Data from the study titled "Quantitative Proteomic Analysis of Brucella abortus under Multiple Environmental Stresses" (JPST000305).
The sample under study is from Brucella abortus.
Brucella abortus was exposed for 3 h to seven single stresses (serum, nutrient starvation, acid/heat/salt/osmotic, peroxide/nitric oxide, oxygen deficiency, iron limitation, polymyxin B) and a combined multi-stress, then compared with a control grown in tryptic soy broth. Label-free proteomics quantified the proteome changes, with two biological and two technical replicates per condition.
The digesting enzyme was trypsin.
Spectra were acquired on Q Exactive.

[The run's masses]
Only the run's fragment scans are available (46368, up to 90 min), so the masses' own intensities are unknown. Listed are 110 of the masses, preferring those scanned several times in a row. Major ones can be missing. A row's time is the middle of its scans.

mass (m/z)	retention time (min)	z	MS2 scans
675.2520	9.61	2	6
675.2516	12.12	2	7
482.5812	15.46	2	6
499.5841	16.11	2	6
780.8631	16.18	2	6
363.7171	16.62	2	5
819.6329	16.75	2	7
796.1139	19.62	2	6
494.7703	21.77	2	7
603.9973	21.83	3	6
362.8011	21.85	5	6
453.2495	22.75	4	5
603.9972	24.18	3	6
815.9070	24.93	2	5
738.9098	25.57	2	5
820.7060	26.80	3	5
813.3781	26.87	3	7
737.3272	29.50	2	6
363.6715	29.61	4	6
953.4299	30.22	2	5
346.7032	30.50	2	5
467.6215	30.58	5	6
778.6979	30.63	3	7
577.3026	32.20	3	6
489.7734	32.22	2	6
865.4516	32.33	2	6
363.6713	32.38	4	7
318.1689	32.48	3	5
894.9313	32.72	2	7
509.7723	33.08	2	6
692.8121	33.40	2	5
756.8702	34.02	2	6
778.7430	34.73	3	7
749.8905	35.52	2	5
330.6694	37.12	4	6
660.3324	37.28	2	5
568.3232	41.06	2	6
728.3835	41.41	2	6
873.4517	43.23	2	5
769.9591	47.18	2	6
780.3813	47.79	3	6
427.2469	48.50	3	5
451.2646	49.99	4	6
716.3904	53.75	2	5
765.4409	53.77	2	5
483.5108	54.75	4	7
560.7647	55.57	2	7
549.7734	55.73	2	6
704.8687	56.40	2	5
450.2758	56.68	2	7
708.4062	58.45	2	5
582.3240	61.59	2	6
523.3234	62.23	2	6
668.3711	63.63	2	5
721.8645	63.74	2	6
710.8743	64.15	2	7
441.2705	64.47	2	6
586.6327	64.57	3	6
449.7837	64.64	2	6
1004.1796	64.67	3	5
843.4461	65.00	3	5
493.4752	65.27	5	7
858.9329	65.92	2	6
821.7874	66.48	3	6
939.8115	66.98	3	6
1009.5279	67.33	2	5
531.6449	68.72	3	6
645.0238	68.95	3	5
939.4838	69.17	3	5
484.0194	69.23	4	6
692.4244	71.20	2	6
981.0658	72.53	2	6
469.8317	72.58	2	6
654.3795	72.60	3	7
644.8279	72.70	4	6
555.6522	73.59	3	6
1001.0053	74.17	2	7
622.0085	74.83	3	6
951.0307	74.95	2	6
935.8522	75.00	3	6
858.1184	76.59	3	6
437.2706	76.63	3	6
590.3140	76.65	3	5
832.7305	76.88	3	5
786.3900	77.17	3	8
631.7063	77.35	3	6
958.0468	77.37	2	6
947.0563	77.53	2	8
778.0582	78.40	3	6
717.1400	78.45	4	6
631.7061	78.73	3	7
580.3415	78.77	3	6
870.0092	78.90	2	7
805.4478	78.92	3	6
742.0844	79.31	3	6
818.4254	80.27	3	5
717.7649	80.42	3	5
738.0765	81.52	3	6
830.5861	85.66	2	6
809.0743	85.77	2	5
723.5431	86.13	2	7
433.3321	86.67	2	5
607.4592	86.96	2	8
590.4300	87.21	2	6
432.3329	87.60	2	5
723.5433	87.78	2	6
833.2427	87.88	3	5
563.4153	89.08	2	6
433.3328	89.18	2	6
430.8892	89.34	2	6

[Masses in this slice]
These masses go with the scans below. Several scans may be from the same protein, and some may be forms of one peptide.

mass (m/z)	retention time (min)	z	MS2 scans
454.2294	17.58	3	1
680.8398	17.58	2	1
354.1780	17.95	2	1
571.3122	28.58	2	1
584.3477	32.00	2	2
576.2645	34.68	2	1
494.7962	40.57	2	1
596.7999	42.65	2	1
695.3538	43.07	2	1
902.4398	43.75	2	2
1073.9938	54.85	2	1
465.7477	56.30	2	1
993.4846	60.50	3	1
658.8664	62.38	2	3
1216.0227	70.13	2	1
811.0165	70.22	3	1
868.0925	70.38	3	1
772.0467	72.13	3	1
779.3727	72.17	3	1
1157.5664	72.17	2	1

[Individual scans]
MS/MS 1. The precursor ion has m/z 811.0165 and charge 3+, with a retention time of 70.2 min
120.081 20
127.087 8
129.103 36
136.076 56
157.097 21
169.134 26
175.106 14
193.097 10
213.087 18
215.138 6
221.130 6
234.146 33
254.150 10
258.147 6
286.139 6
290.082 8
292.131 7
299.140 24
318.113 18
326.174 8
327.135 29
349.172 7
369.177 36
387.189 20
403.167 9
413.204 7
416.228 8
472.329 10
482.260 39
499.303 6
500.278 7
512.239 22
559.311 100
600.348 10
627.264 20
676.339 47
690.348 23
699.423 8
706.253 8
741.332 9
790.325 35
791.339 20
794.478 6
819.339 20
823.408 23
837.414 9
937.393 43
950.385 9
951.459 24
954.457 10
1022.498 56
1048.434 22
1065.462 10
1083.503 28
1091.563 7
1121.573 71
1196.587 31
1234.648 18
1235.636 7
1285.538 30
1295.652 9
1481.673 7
ID: AMDVC[Carbamidomethyl]EIMPVGYQFYDYDSK - 0.99
From: D-alanine--D-alanine ligase (ddlB, Q57C81)
Peak assignments: 120.081 -> Imm-F, 129.103 -> y1-H2O+, 136.076 -> Imm-Y, 234.146 -> y2+, 254.150 -> internal PVG, 318.113 -> b3+, 349.172 -> y3+, 403.167 -> internal C[Carbamidomethyl]EI, 512.239 -> y4+, 627.264 -> y5+, 706.253 -> b6+, 741.332 -> y12++, 790.325 -> y6+, 791.339 -> a7+, 819.339 -> b7+, 937.393 -> y7+, 950.385 -> b8+, 1048.434 -> y8-NH3+, 1065.462 -> y8+, 1285.538 -> y10+, 1481.673 -> y12+
Looks chimeric with: GVETIVANFMPSVEK, 2+, precursor 810.92. Ions: 157.097 -> b2+, 286.139 -> b3+, 387.189 -> b4+, 559.311 -> y5+, 690.348 -> y6+, 837.414 -> y7+, 951.459 -> y8+, 1022.498 -> y9+, 1121.573 -> y10+, 1234.648 -> y11+

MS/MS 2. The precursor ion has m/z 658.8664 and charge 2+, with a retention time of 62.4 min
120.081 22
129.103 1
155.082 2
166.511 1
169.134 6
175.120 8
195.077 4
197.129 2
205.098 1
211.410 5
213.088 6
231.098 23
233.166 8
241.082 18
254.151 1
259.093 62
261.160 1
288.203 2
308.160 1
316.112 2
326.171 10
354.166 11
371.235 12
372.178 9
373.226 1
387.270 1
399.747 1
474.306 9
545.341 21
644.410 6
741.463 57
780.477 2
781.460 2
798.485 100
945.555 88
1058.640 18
ID: EEIFGPVASVIR - 0.99
From: Aldehyde dehydrogenase family protein (BruAb1_0205, Q57FH0)
Peak assignments: 120.081 -> Imm-F, 155.082 -> internal GP, 169.134 -> internal PV-CO, 175.120 -> y1+, 197.129 -> internal PV, 205.098 -> internal FG, 231.098 -> a2+, 233.166 -> internal IF-CO, 241.082 -> b2-H2O+, 254.151 -> internal GPV, 259.093 -> b2+, 261.160 -> internal IF, 288.203 -> y2+, 354.166 -> b3-H2O+, 371.235 -> y7++, 372.178 -> b3+, 387.270 -> y3+, 399.747 -> y8++, 474.306 -> y4+, 545.341 -> y5+, 644.410 -> y6+, 741.463 -> y7+, 780.477 -> y8-H2O+, 781.460 -> y8-NH3+, 798.485 -> y8+, 945.555 -> y9+, 1058.640 -> y10+

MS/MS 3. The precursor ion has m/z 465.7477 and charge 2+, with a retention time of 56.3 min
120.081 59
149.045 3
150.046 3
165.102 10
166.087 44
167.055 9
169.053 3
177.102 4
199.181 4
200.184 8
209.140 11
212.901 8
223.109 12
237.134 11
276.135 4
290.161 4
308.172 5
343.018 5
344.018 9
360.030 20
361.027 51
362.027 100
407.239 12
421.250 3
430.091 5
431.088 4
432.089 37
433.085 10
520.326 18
ID: HVAVLMGGF - 0.99
From: D-alanine--D-alanine ligase (ddlB, Q57C81)
Peak assignments: 120.081 -> Imm-F, 166.087 -> y1+, 209.140 -> a2+, 223.109 -> y2+, 237.134 -> b2+, 290.161 -> b3-H2O+, 308.172 -> b3+, 407.239 -> b4+, 520.326 -> b5+

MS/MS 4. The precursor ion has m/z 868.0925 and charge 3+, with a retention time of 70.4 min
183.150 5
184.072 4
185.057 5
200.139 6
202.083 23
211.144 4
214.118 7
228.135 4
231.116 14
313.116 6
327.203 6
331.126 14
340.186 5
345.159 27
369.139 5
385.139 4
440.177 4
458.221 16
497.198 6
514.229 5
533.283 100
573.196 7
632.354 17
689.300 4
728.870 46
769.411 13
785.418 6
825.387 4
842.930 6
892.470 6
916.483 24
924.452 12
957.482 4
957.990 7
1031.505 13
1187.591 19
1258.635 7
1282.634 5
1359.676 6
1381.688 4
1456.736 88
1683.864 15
ID: NSEAGMVMVNLPTAGVDFHVPFGGR - 0.99
From: Aldehyde dehydrogenase family protein (BruAb1_0205, Q57FH0)
Peak assignments: 183.150 -> internal LP-CO, 184.072 -> b2-H2O+, 185.057 -> b2-NH3+, 200.139 -> internal NL-CO, 202.083 -> b2+, 211.144 -> internal LP, 214.118 -> internal VN, 228.135 -> internal NL, 231.116 -> internal MV, 313.116 -> b3-H2O+, 327.203 -> internal VNL, 331.126 -> b3+, 345.159 -> internal MVN, 385.139 -> b4-NH3+, 533.283 -> y5+, 573.196 -> b6-NH3+, 632.354 -> y6+, 689.300 -> b7+, 728.870 -> y14++, 769.411 -> y7+, 785.418 -> y15++, 916.483 -> y8+, 957.482 -> y18++, 957.990 -> y18++ isotope, 1031.505 -> y9+, 1187.591 -> y11+, 1258.635 -> y12+, 1359.676 -> y13+, 1456.736 -> y14+, 1683.864 -> y16+

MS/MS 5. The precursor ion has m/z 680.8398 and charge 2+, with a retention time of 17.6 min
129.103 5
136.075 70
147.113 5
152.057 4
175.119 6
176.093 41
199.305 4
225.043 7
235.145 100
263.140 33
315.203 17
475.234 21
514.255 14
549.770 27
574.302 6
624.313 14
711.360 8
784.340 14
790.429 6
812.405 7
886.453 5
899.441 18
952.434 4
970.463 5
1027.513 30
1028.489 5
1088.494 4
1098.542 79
ID: YVAGASTHVC[Carbamidomethyl]PAK - 0.99
From: D-alanine--D-alanine ligase (ddlB, Q57C81)
Peak assignments: 129.103 -> y1-H2O+, 136.075 -> Imm-Y, 147.113 -> y1+, 235.145 -> a2+, 263.140 -> b2+, 315.203 -> y3+, 475.234 -> y4+, 514.255 -> y10++, 549.770 -> y11++, 574.302 -> y5+, 711.360 -> y6+, 812.405 -> y7+, 886.453 -> b9+, 899.441 -> y8+, 970.463 -> y9+, 1027.513 -> y10+, 1098.542 -> y11+

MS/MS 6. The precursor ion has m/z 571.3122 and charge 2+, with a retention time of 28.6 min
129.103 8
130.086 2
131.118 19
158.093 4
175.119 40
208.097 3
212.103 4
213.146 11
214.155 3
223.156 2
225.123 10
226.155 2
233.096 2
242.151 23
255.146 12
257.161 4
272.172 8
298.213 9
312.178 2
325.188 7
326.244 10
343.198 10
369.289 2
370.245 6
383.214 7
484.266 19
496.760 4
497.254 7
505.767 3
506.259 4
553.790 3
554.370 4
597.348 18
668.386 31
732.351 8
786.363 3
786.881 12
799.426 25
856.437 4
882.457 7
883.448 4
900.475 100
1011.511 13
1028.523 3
ID: IQTMALTAHR - 0.99
From: D-alanine--D-alanine ligase (ddlB, Q57C81)
Peak assignments: 158.093 -> y1-NH3+, 175.119 -> y1+, 214.155 -> a2+, 225.123 -> b2-NH3+, 233.096 -> internal TM, 242.151 -> b2+, 312.178 -> y2+, 325.188 -> b3-H2O+, 343.198 -> b3+, 383.214 -> y3+, 484.266 -> y4+, 505.767 -> y9-H2O++, 506.259 -> y9-NH3++, 597.348 -> y5+, 668.386 -> y6+, 799.426 -> y7+, 882.457 -> y8-H2O+, 883.448 -> y8-NH3+, 900.475 -> y8+, 1011.511 -> y9-NH3+, 1028.523 -> y9+

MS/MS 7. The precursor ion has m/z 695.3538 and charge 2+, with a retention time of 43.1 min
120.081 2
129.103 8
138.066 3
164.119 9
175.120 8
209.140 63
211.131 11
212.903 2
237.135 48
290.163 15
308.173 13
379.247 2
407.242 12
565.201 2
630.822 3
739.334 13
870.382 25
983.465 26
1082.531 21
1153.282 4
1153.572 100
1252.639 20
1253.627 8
Compared with scan 3, this peptide measures about 459.21 Da heavier. Recurring here: scan 3's b2+, b3+ and b4+.
ID: HVAVLMGGFSSER - 0.99
From: D-alanine--D-alanine ligase (ddlB, Q57C81)
Peak assignments: 120.081 -> Imm-F, 175.120 -> y1+, 209.140 -> a2+, 237.135 -> b2+, 290.163 -> b3-H2O+, 308.173 -> b3+, 379.247 -> a4+, 407.242 -> b4+, 739.334 -> y7+, 870.382 -> y8+, 983.465 -> y9+, 1082.531 -> y10+, 1153.572 -> y11+, 1252.639 -> y12+

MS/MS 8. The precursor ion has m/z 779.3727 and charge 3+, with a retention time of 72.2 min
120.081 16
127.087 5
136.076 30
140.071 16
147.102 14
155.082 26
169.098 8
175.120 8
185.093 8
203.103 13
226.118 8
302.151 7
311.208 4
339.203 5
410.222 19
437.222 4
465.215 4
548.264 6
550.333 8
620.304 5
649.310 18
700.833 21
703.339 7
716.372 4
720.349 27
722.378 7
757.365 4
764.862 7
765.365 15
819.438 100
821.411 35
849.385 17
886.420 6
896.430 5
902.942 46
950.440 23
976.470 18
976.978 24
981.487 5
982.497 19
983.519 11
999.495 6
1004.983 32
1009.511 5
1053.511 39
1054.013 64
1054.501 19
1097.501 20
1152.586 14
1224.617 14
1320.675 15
ID: not identified

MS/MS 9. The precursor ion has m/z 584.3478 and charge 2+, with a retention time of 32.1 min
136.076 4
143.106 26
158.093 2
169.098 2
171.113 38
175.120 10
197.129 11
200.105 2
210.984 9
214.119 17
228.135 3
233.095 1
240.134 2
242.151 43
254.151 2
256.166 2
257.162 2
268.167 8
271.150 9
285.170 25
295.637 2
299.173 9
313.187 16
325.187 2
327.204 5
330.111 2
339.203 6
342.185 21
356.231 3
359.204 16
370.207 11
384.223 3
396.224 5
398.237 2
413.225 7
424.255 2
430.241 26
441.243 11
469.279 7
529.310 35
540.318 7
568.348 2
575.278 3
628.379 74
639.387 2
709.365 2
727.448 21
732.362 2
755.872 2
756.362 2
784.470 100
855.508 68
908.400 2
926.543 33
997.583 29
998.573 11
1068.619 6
ID: VAAAAGVVVAPSR - 0.99
From: D-alanine--D-alanine ligase (ddlB, Q57C81)
Peak assignments: 158.093 -> y1-NH3+, 169.098 -> internal AP, 171.113 -> b2+, 175.120 -> y1+, 200.105 -> internal AAG, 214.119 -> internal AAA, 228.135 -> internal AGV, 242.151 -> b3+, 256.166 -> internal GVV, 268.167 -> internal VAP, 299.173 -> internal AAGV, 313.187 -> b4+, 327.204 -> internal AGVV, 356.231 -> a5+, 359.204 -> y3+, 384.223 -> b5+, 430.241 -> y4+, 441.243 -> b6+, 529.310 -> y5+, 540.318 -> b7+, 628.379 -> y6+, 639.387 -> b8+, 727.448 -> y7+, 784.470 -> y8+, 855.508 -> y9+, 926.543 -> y10+, 997.583 -> y11+, 1068.619 -> y12+

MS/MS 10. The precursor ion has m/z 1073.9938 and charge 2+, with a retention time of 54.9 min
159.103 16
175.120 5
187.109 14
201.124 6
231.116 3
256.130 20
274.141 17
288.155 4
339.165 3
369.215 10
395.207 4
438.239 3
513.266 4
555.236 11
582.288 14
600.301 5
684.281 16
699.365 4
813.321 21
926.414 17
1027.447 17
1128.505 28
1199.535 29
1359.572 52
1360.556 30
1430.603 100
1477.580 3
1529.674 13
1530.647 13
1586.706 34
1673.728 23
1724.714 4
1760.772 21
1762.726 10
ID: SVSLSSGVAC[Carbamidomethyl]ATTLEEC[Carbamidomethyl]GYR - 0.99
From: D-alanine--D-alanine ligase (ddlB, Q57C81)
Peak assignments: 175.120 -> y1+, 187.109 -> b2+, 201.124 -> internal SL, 256.130 -> b3-H2O+, 274.141 -> b3+, 288.155 -> internal SLS, 369.215 -> b4-H2O+, 395.207 -> y3+, 555.236 -> y4+, 600.301 -> b7-H2O+, 684.281 -> y5+, 699.365 -> b8-H2O+, 813.321 -> y6+, 926.414 -> y7+, 1027.447 -> y8+, 1128.505 -> y9+, 1199.535 -> y10+, 1359.572 -> y11+, 1430.603 -> y12+, 1529.674 -> y13+, 1586.706 -> y14+, 1673.728 -> y15+, 1760.772 -> y16+

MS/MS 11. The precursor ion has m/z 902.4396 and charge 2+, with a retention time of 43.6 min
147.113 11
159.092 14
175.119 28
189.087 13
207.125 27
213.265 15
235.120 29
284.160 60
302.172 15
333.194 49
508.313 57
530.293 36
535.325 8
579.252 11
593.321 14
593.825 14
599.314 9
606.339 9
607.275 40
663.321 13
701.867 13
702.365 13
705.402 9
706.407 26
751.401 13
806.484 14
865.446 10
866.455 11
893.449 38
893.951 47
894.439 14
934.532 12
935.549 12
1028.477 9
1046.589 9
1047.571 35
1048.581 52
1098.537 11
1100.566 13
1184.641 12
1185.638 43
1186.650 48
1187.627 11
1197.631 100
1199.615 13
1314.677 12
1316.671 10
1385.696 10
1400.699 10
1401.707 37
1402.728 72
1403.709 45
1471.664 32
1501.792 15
ID: EDQPHPPQVIGSADWK - 0.90
From: D-alanine--D-alanine ligase (ddlB, Q57C81)
Peak assignments: 147.113 -> y1+, 159.092 -> Imm-W, 333.194 -> y2+, 535.325 -> internal PPQVI, 599.314 -> y11++, 663.321 -> y6+, 1028.477 -> b9+, 1100.566 -> y10+, 1197.631 -> y11+, 1316.671 -> y12-H2O+, 1471.664 -> b14+

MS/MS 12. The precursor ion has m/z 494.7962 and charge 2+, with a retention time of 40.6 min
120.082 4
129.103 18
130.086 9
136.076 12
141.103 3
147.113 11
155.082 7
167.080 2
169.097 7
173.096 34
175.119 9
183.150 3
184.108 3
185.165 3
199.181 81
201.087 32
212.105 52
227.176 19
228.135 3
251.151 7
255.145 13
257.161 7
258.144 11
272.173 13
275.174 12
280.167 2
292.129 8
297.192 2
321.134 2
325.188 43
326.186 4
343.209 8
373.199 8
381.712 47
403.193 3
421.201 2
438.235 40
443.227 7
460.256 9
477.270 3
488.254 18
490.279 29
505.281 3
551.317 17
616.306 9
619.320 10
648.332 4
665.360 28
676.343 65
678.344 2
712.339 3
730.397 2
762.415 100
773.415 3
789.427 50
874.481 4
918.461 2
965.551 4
ID: ILPNIYQK - 0.99
From: D-alanine--D-alanine ligase (ddlB, Q57C81)
Peak assignments: 129.103 -> y1-H2O+, 130.086 -> y1-NH3+, 136.076 -> Imm-Y, 147.113 -> y1+, 184.108 -> internal PN-CO, 199.181 -> a2+, 212.105 -> internal PN, 227.176 -> b2+, 228.135 -> internal NI, 257.161 -> y2-H2O+, 258.144 -> y2-NH3+, 275.174 -> y2+, 292.129 -> internal YQ, 325.188 -> internal LPN, 373.199 -> y6-NH3++, 381.712 -> y6++, 421.201 -> y3-NH3+, 438.235 -> y3+, 488.254 -> internal PNIY, 551.317 -> y4+, 616.306 -> internal PNIYQ, 648.332 -> y5-NH3+, 665.360 -> y5+, 762.415 -> y6+
Looks chimeric with: AELGEFAPR, 2+, precursor 495.26. Ions: 175.119 -> y1+, 201.087 -> b2+, 272.173 -> y2+, 343.209 -> y3+, 490.279 -> y4+, 619.320 -> y5+, 676.343 -> y6+, 789.427 -> y7+

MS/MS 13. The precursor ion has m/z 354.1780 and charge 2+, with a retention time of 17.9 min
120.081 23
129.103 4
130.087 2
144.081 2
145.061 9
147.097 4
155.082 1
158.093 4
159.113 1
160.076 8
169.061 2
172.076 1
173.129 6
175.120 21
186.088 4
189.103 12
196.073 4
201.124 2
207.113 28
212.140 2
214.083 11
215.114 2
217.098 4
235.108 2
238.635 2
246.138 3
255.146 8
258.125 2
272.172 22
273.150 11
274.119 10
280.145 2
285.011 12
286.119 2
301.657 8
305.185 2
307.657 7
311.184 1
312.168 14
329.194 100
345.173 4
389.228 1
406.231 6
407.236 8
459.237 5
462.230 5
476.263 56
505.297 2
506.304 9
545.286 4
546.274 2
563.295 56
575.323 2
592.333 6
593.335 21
ID: GSSFGPR - 0.99
From: Aldehyde dehydrogenase family protein (BruAb1_0205, Q57FH0)
Peak assignments: 120.081 -> Imm-F, 145.061 -> b2+, 155.082 -> internal GP, 158.093 -> y1-NH3+, 175.120 -> y1+, 207.113 -> internal SF-CO, 214.083 -> b3-H2O+, 217.098 -> internal SF-H2O, 235.108 -> internal SF, 238.635 -> y4++, 255.146 -> y2-NH3+, 272.172 -> y2+, 311.184 -> y3-H2O+, 312.168 -> y3-NH3+, 329.194 -> y3+, 345.173 -> precursor-H2O++, 459.237 -> y4-NH3+, 476.263 -> y4+, 545.286 -> y5-H2O+, 546.274 -> y5-NH3+, 563.295 -> y5+
Looks chimeric with: LSVTGTK, 2+, precursor 353.21. Ions: 201.124 -> b2+, 305.185 -> y3+, 406.231 -> y4+, 505.297 -> y5+, 592.333 -> y6+

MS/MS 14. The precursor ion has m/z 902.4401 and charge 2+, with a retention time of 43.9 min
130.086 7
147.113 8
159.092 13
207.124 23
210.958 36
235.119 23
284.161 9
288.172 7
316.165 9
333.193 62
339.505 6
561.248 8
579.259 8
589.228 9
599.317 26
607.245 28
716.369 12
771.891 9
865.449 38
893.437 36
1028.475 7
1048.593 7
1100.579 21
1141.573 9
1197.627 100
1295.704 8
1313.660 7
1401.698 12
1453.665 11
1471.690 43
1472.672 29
The same precursor as scan 11 and at about the same time. Recurring here: that scan's b9+, b14+, y1+, y2+, y10+, y11+ and y11++.
ID: EDQPHPPQVIGSADWK - 0.90
From: D-alanine--D-alanine ligase (ddlB, Q57C81)
Peak assignments: 130.086 -> y1-NH3+, 147.113 -> y1+, 159.092 -> Imm-W, 207.124 -> internal PH-CO, 235.119 -> internal PH, 316.165 -> y2-NH3+, 333.193 -> y2+, 589.228 -> b5-H2O+, 599.317 -> y11++, 607.245 -> b5+, 716.369 -> y13++, 771.891 -> y14-NH3++, 893.437 -> precursor-H2O++, 1028.475 -> b9+, 1100.579 -> y10+, 1141.573 -> b10+, 1197.627 -> y11+, 1453.665 -> b14-H2O+, 1471.690 -> b14+

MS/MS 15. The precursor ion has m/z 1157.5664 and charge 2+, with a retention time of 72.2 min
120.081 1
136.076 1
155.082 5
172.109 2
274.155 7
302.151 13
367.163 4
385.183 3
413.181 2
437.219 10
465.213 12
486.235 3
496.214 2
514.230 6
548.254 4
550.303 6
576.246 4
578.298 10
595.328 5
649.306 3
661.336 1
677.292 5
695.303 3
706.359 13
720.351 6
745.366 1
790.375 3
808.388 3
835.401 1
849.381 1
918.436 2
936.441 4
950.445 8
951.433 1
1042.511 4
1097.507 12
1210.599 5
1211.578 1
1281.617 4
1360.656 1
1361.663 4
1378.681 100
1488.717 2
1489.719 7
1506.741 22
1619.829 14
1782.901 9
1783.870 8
ID: ETPGFYLQPALFTEATNQMR - 0.99
From: Aldehyde dehydrogenase family protein (BruAb1_0205, Q57FH0)
Peak assignments: 120.081 -> Imm-F, 136.076 -> Imm-Y, 155.082 -> internal PG, 302.151 -> internal PGF, 367.163 -> b4-H2O+, 465.213 -> internal PGFY, 514.230 -> b5-H2O+, 548.254 -> y4+, 578.298 -> internal PGFYL, 649.306 -> y5+, 677.292 -> b6-H2O+, 695.303 -> b6+, 706.359 -> internal PGFYLQ, 720.351 -> y6+, 745.366 -> y13-NH3++, 790.375 -> b7-H2O+, 808.388 -> b7+, 849.381 -> y7+, 918.436 -> b8-H2O+, 936.441 -> b8+, 950.445 -> y8+, 1042.511 -> y18++, 1097.507 -> y9+, 1210.599 -> y10+, 1281.617 -> y11+, 1360.656 -> y12-H2O+, 1361.663 -> y12-NH3+, 1378.681 -> y12+, 1488.717 -> y13-H2O+, 1489.719 -> y13-NH3+, 1506.741 -> y13+, 1619.829 -> y14+, 1782.901 -> y15+

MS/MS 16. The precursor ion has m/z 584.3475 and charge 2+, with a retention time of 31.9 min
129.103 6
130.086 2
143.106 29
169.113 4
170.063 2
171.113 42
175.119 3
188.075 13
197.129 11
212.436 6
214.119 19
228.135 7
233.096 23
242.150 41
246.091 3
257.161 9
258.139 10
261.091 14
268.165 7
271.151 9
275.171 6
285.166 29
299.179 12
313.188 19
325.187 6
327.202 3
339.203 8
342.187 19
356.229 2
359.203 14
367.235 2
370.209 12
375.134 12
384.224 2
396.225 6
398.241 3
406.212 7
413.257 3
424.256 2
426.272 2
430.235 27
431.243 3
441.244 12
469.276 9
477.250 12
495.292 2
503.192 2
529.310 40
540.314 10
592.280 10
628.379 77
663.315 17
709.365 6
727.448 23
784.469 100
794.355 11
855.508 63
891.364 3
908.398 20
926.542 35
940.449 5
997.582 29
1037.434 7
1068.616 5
Same precursor as scan 9 and at about the same time. The peaks in common include that scan's y5+, y6+, y7+, y8+, y9+, y10+, y11+ and y12+.
ID: VAAAAGVVVAPSR - 0.99
From: D-alanine--D-alanine ligase (ddlB, Q57C81)
Peak assignments: 171.113 -> b2+, 175.119 -> y1+, 214.119 -> internal AAA, 228.135 -> internal AGV, 242.150 -> b3+, 268.165 -> internal VAP, 313.188 -> b4+, 327.202 -> internal AGVV, 356.229 -> a5+, 359.203 -> y3+, 367.235 -> internal VVAP, 384.224 -> b5+, 441.244 -> b6+, 529.310 -> y5+, 540.314 -> b7+, 628.379 -> y6+, 727.448 -> y7+, 784.469 -> y8+, 855.508 -> y9+, 926.542 -> y10+, 997.582 -> y11+, 1068.616 -> y12+
Looks chimeric with: MENMADAMQK, 2+, precursor 584.75. Ions: 261.091 -> b2+, 275.171 -> y2+, 375.134 -> b3+, 406.212 -> y3+, 477.250 -> y4+, 592.280 -> y5+, 663.315 -> y6+, 794.355 -> y7+, 908.398 -> y8+, 1037.434 -> y9+

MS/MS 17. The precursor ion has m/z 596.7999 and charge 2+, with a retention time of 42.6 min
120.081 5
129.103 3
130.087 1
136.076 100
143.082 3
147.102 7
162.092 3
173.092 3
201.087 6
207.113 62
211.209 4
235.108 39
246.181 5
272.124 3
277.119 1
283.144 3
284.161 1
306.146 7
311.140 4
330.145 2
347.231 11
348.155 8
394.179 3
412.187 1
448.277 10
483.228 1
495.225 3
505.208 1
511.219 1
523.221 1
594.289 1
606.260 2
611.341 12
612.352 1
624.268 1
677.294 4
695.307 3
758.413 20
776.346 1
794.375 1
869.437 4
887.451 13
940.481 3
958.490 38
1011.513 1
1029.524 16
ID: YAAEFYTTVK - 0.99
From: Aldehyde dehydrogenase family protein (BruAb1_0205, Q57FH0)
Peak assignments: 120.081 -> Imm-F, 129.103 -> y1-H2O+, 130.087 -> y1-NH3+, 136.076 -> Imm-Y, 143.082 -> internal AA, 173.092 -> internal AE-CO, 201.087 -> internal AE, 207.113 -> a2+, 235.108 -> b2+, 246.181 -> y2+, 272.124 -> internal AAE, 277.119 -> internal EF, 283.144 -> internal FY-CO, 306.146 -> b3+, 311.140 -> internal FY, 330.145 -> internal AEF-H2O, 347.231 -> y3+, 348.155 -> internal AEF, 394.179 -> internal FYT-H2O, 412.187 -> internal FYT, 448.277 -> y4+, 511.219 -> internal AEFY, 611.341 -> y5+, 758.413 -> y6+, 869.437 -> y7-H2O+, 887.451 -> y7+, 940.481 -> y8-H2O+, 958.490 -> y8+, 1011.513 -> y9-H2O+, 1029.524 -> y9+

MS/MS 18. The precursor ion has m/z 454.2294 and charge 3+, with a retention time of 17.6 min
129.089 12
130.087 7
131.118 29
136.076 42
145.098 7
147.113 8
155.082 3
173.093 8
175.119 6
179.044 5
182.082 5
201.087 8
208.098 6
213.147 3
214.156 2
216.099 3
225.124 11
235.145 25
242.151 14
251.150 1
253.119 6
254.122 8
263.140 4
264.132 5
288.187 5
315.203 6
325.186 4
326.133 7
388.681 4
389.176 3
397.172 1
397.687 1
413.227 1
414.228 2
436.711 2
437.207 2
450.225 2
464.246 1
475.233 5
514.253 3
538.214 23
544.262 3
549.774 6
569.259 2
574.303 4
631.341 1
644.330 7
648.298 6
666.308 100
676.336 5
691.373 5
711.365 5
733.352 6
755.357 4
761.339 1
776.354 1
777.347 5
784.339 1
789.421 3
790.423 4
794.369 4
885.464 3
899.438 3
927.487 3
Same neutral mass as scan 5, in a different charge state and at about the same time. Shared peaks include that scan's y1+, y3+, y4+, y5+, y6+, y8+, y10++ and y11++.
ID: YVAGASTHVC[Carbamidomethyl]PAK - 0.99
From: D-alanine--D-alanine ligase (ddlB, Q57C81)
Peak assignments: 130.087 -> y1-NH3+, 136.076 -> Imm-Y, 147.113 -> y1+, 216.099 -> internal GAS, 235.145 -> a2+, 263.140 -> b2+, 315.203 -> y3+, 450.225 -> y8++, 475.233 -> y4+, 514.253 -> y10++, 549.774 -> y11++, 574.303 -> y5+, 711.365 -> y6+, 899.438 -> y8+

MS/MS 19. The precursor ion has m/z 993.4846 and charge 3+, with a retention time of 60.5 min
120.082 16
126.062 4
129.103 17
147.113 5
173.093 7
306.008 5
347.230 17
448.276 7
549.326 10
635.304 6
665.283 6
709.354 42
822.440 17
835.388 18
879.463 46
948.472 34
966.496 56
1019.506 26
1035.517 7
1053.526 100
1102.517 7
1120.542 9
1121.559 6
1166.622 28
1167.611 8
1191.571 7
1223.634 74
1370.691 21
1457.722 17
ID: VKDYEEALATANDTSFGLSSGIC[Carbamidomethyl]TTSLK - 0.99
From: Aldehyde dehydrogenase family protein (BruAb1_0205, Q57FH0)
Peak assignments: 120.082 -> Imm-F, 129.103 -> y1-H2O+, 147.113 -> y1+, 173.093 -> internal AT, 347.230 -> y3+, 448.276 -> y4+, 549.326 -> y5+, 635.304 -> b5+, 709.354 -> y6+, 822.440 -> y7+, 835.388 -> b7+, 879.463 -> y8+, 948.472 -> b8+, 966.496 -> y9+, 1019.506 -> b9+, 1035.517 -> y10-H2O+, 1053.526 -> y10+, 1120.542 -> b10+, 1166.622 -> y11+, 1223.634 -> y12+, 1370.691 -> y13+, 1457.722 -> y14+

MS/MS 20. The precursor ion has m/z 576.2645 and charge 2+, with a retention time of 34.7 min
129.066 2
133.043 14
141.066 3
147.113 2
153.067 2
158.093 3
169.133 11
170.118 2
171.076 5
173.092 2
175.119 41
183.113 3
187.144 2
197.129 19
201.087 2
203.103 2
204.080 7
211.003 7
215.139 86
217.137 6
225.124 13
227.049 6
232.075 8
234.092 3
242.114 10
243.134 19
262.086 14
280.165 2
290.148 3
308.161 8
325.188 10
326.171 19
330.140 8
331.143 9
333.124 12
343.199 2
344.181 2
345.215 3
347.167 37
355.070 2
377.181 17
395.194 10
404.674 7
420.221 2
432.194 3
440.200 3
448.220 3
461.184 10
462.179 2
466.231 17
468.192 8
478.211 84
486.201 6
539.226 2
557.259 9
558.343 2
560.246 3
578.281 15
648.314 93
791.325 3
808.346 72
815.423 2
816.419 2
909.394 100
ID: ELTC[Carbamidomethyl]AVMGDR - 0.99
From: D-alanine--D-alanine ligase (ddlB, Q57C81)
Peak assignments: 133.043 -> Imm-C(cam), 158.093 -> y1-NH3+, 175.119 -> y1+, 204.080 -> internal C[Carbamidomethyl]A-CO, 215.139 -> a2+, 225.124 -> b2-H2O+, 232.075 -> internal C[Carbamidomethyl]A, 234.092 -> internal TC[Carbamidomethyl]-CO, 243.134 -> b2+, 262.086 -> internal TC[Carbamidomethyl], 290.148 -> y2+, 326.171 -> b3-H2O+, 330.140 -> y3-NH3+, 331.143 -> internal C[Carbamidomethyl]AV, 333.124 -> internal TC[Carbamidomethyl]A, 344.181 -> b3+, 347.167 -> y3+, 404.674 -> y7++, 432.194 -> internal TC[Carbamidomethyl]AV, 461.184 -> y4-NH3+, 478.211 -> y4+, 486.201 -> b4-H2O+, 560.246 -> y5-NH3+, 648.314 -> y6+, 791.325 -> y7-NH3+, 808.346 -> y7+, 909.394 -> y8+

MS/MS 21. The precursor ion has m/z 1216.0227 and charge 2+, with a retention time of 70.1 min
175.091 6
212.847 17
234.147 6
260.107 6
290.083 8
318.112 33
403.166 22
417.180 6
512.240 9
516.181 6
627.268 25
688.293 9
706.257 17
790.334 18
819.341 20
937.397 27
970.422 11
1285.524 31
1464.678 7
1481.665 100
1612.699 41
Same neutral mass as scan 1, in a different charge state and at about the same time. Shared peaks include scan 1's b7+, y2+, y4+, y5+, y6+, y7+, y10+ and y12+.
ID: AMDVC[Carbamidomethyl]EIMPVGYQFYDYDSK - 0.99
From: D-alanine--D-alanine ligase (ddlB, Q57C81)
Peak assignments: 175.091 -> a2+, 234.147 -> y2+, 260.107 -> internal VC[Carbamidomethyl], 290.083 -> internal C[Carbamidomethyl]E, 318.112 -> b3+, 403.166 -> internal C[Carbamidomethyl]EI, 417.180 -> b4+, 512.240 -> y4+, 627.268 -> y5+, 706.257 -> b6+, 790.334 -> y6+, 819.341 -> b7+, 937.397 -> y7+, 1285.524 -> y10+, 1481.665 -> y12+, 1612.699 -> y13+

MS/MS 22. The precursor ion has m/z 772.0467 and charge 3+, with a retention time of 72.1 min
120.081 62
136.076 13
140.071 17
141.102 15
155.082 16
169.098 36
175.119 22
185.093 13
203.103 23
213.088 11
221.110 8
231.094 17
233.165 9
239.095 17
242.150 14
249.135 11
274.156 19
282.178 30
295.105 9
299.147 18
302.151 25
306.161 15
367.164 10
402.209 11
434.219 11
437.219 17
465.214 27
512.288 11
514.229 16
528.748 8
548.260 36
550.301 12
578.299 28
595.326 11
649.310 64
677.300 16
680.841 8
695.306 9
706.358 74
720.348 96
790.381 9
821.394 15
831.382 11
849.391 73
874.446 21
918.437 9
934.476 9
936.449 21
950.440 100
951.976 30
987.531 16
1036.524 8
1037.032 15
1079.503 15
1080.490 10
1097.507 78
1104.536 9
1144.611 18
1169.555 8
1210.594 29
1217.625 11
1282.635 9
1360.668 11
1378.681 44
The same neutral mass as scan 15, at another charge and at about the same time. Recurring here: that scan's y4+, y5+, y6+, y7+, y8+, y9+, y10+ and y12+.
ID: ETPGFYLQPALFTEATNQMR - 0.99
From: Aldehyde dehydrogenase family protein (BruAb1_0205, Q57FH0)
Peak assignments: 120.081 -> Imm-F, 136.076 -> Imm-Y, 141.102 -> internal PA-CO, 155.082 -> internal PG, 169.098 -> internal PA, 175.119 -> y1+, 203.103 -> a2+, 213.088 -> b2-H2O+, 242.150 -> internal LQ, 302.151 -> internal PGF, 306.161 -> y2+, 367.164 -> b4-H2O+, 434.219 -> y3+, 465.214 -> internal PGFY, 514.229 -> b5-H2O+, 548.260 -> y4+, 578.299 -> internal PGFYL, 649.310 -> y5+, 677.300 -> b6-H2O+, 680.841 -> y12-H2O++, 695.306 -> b6+, 706.358 -> internal PGFYLQ, 720.348 -> y6+, 790.381 -> b7-H2O+, 831.382 -> y7-H2O+, 849.391 -> y7+, 918.437 -> b8-H2O+, 936.449 -> b8+, 950.440 -> y8+, 1079.503 -> y9-H2O+, 1080.490 -> y9-NH3+, 1097.507 -> y9+, 1104.536 -> b10+, 1210.594 -> y10+, 1217.625 -> b11+, 1360.668 -> y12-H2O+, 1378.681 -> y12+

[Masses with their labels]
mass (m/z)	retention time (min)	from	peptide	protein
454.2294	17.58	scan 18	YVAGASTHVC[Carbamidomethyl]PAK	ddlB
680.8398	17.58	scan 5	YVAGASTHVC[Carbamidomethyl]PAK	ddlB
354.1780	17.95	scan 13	GSSFGPR	Aldehyde dehydrogenase family protein (Q57FH0)
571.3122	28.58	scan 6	IQTMALTAHR	ddlB
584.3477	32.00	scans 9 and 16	VAAAAGVVVAPSR	ddlB
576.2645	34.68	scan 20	ELTC[Carbamidomethyl]AVMGDR	ddlB
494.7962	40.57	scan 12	ILPNIYQK	ddlB
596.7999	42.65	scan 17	YAAEFYTTVK	Aldehyde dehydrogenase family protein (Q57FH0)
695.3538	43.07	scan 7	HVAVLMGGFSSER	ddlB
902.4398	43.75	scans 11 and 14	EDQPHPPQVIGSADWK	ddlB
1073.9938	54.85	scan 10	SVSLSSGVAC[Carbamidomethyl]ATTLEEC[Carbamidomethyl]GYR	ddlB
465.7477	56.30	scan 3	HVAVLMGGF	ddlB
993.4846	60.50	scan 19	VKDYEEALATANDTSFGLSSGIC[Carbamidomethyl]TTSLK	Aldehyde dehydrogenase family protein (Q57FH0)
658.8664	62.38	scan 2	EEIFGPVASVIR	Aldehyde dehydrogenase family protein (Q57FH0)
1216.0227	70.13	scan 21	AMDVC[Carbamidomethyl]EIMPVGYQFYDYDSK	ddlB
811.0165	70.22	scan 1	AMDVC[Carbamidomethyl]EIMPVGYQFYDYDSK	ddlB
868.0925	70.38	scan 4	NSEAGMVMVNLPTAGVDFHVPFGGR	Aldehyde dehydrogenase family protein (Q57FH0)
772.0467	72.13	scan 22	ETPGFYLQPALFTEATNQMR	Aldehyde dehydrogenase family protein (Q57FH0)
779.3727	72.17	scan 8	unknown	-
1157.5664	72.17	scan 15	ETPGFYLQPALFTEATNQMR	Aldehyde dehydrogenase family protein (Q57FH0)

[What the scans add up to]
- Scans 1, 3, 5, 6, 7, 9, 10, 11, 12, 14, 16, 18, 20 and 21: 10 peptides of D-alanine--D-alanine ligase (ddlB, Q57C81). These scans cover residues 5-37, 104-116, 151-166 and 181-241 of its 308 residues.
- Scans 2, 4, 13, 15, 17, 19 and 22: 6 peptides of Aldehyde dehydrogenase family protein (BruAb1_0205, Q57FH0). These scans cover residues 355-374, 378-417, 425-449, 451-457 and 462-471 of its 477 residues.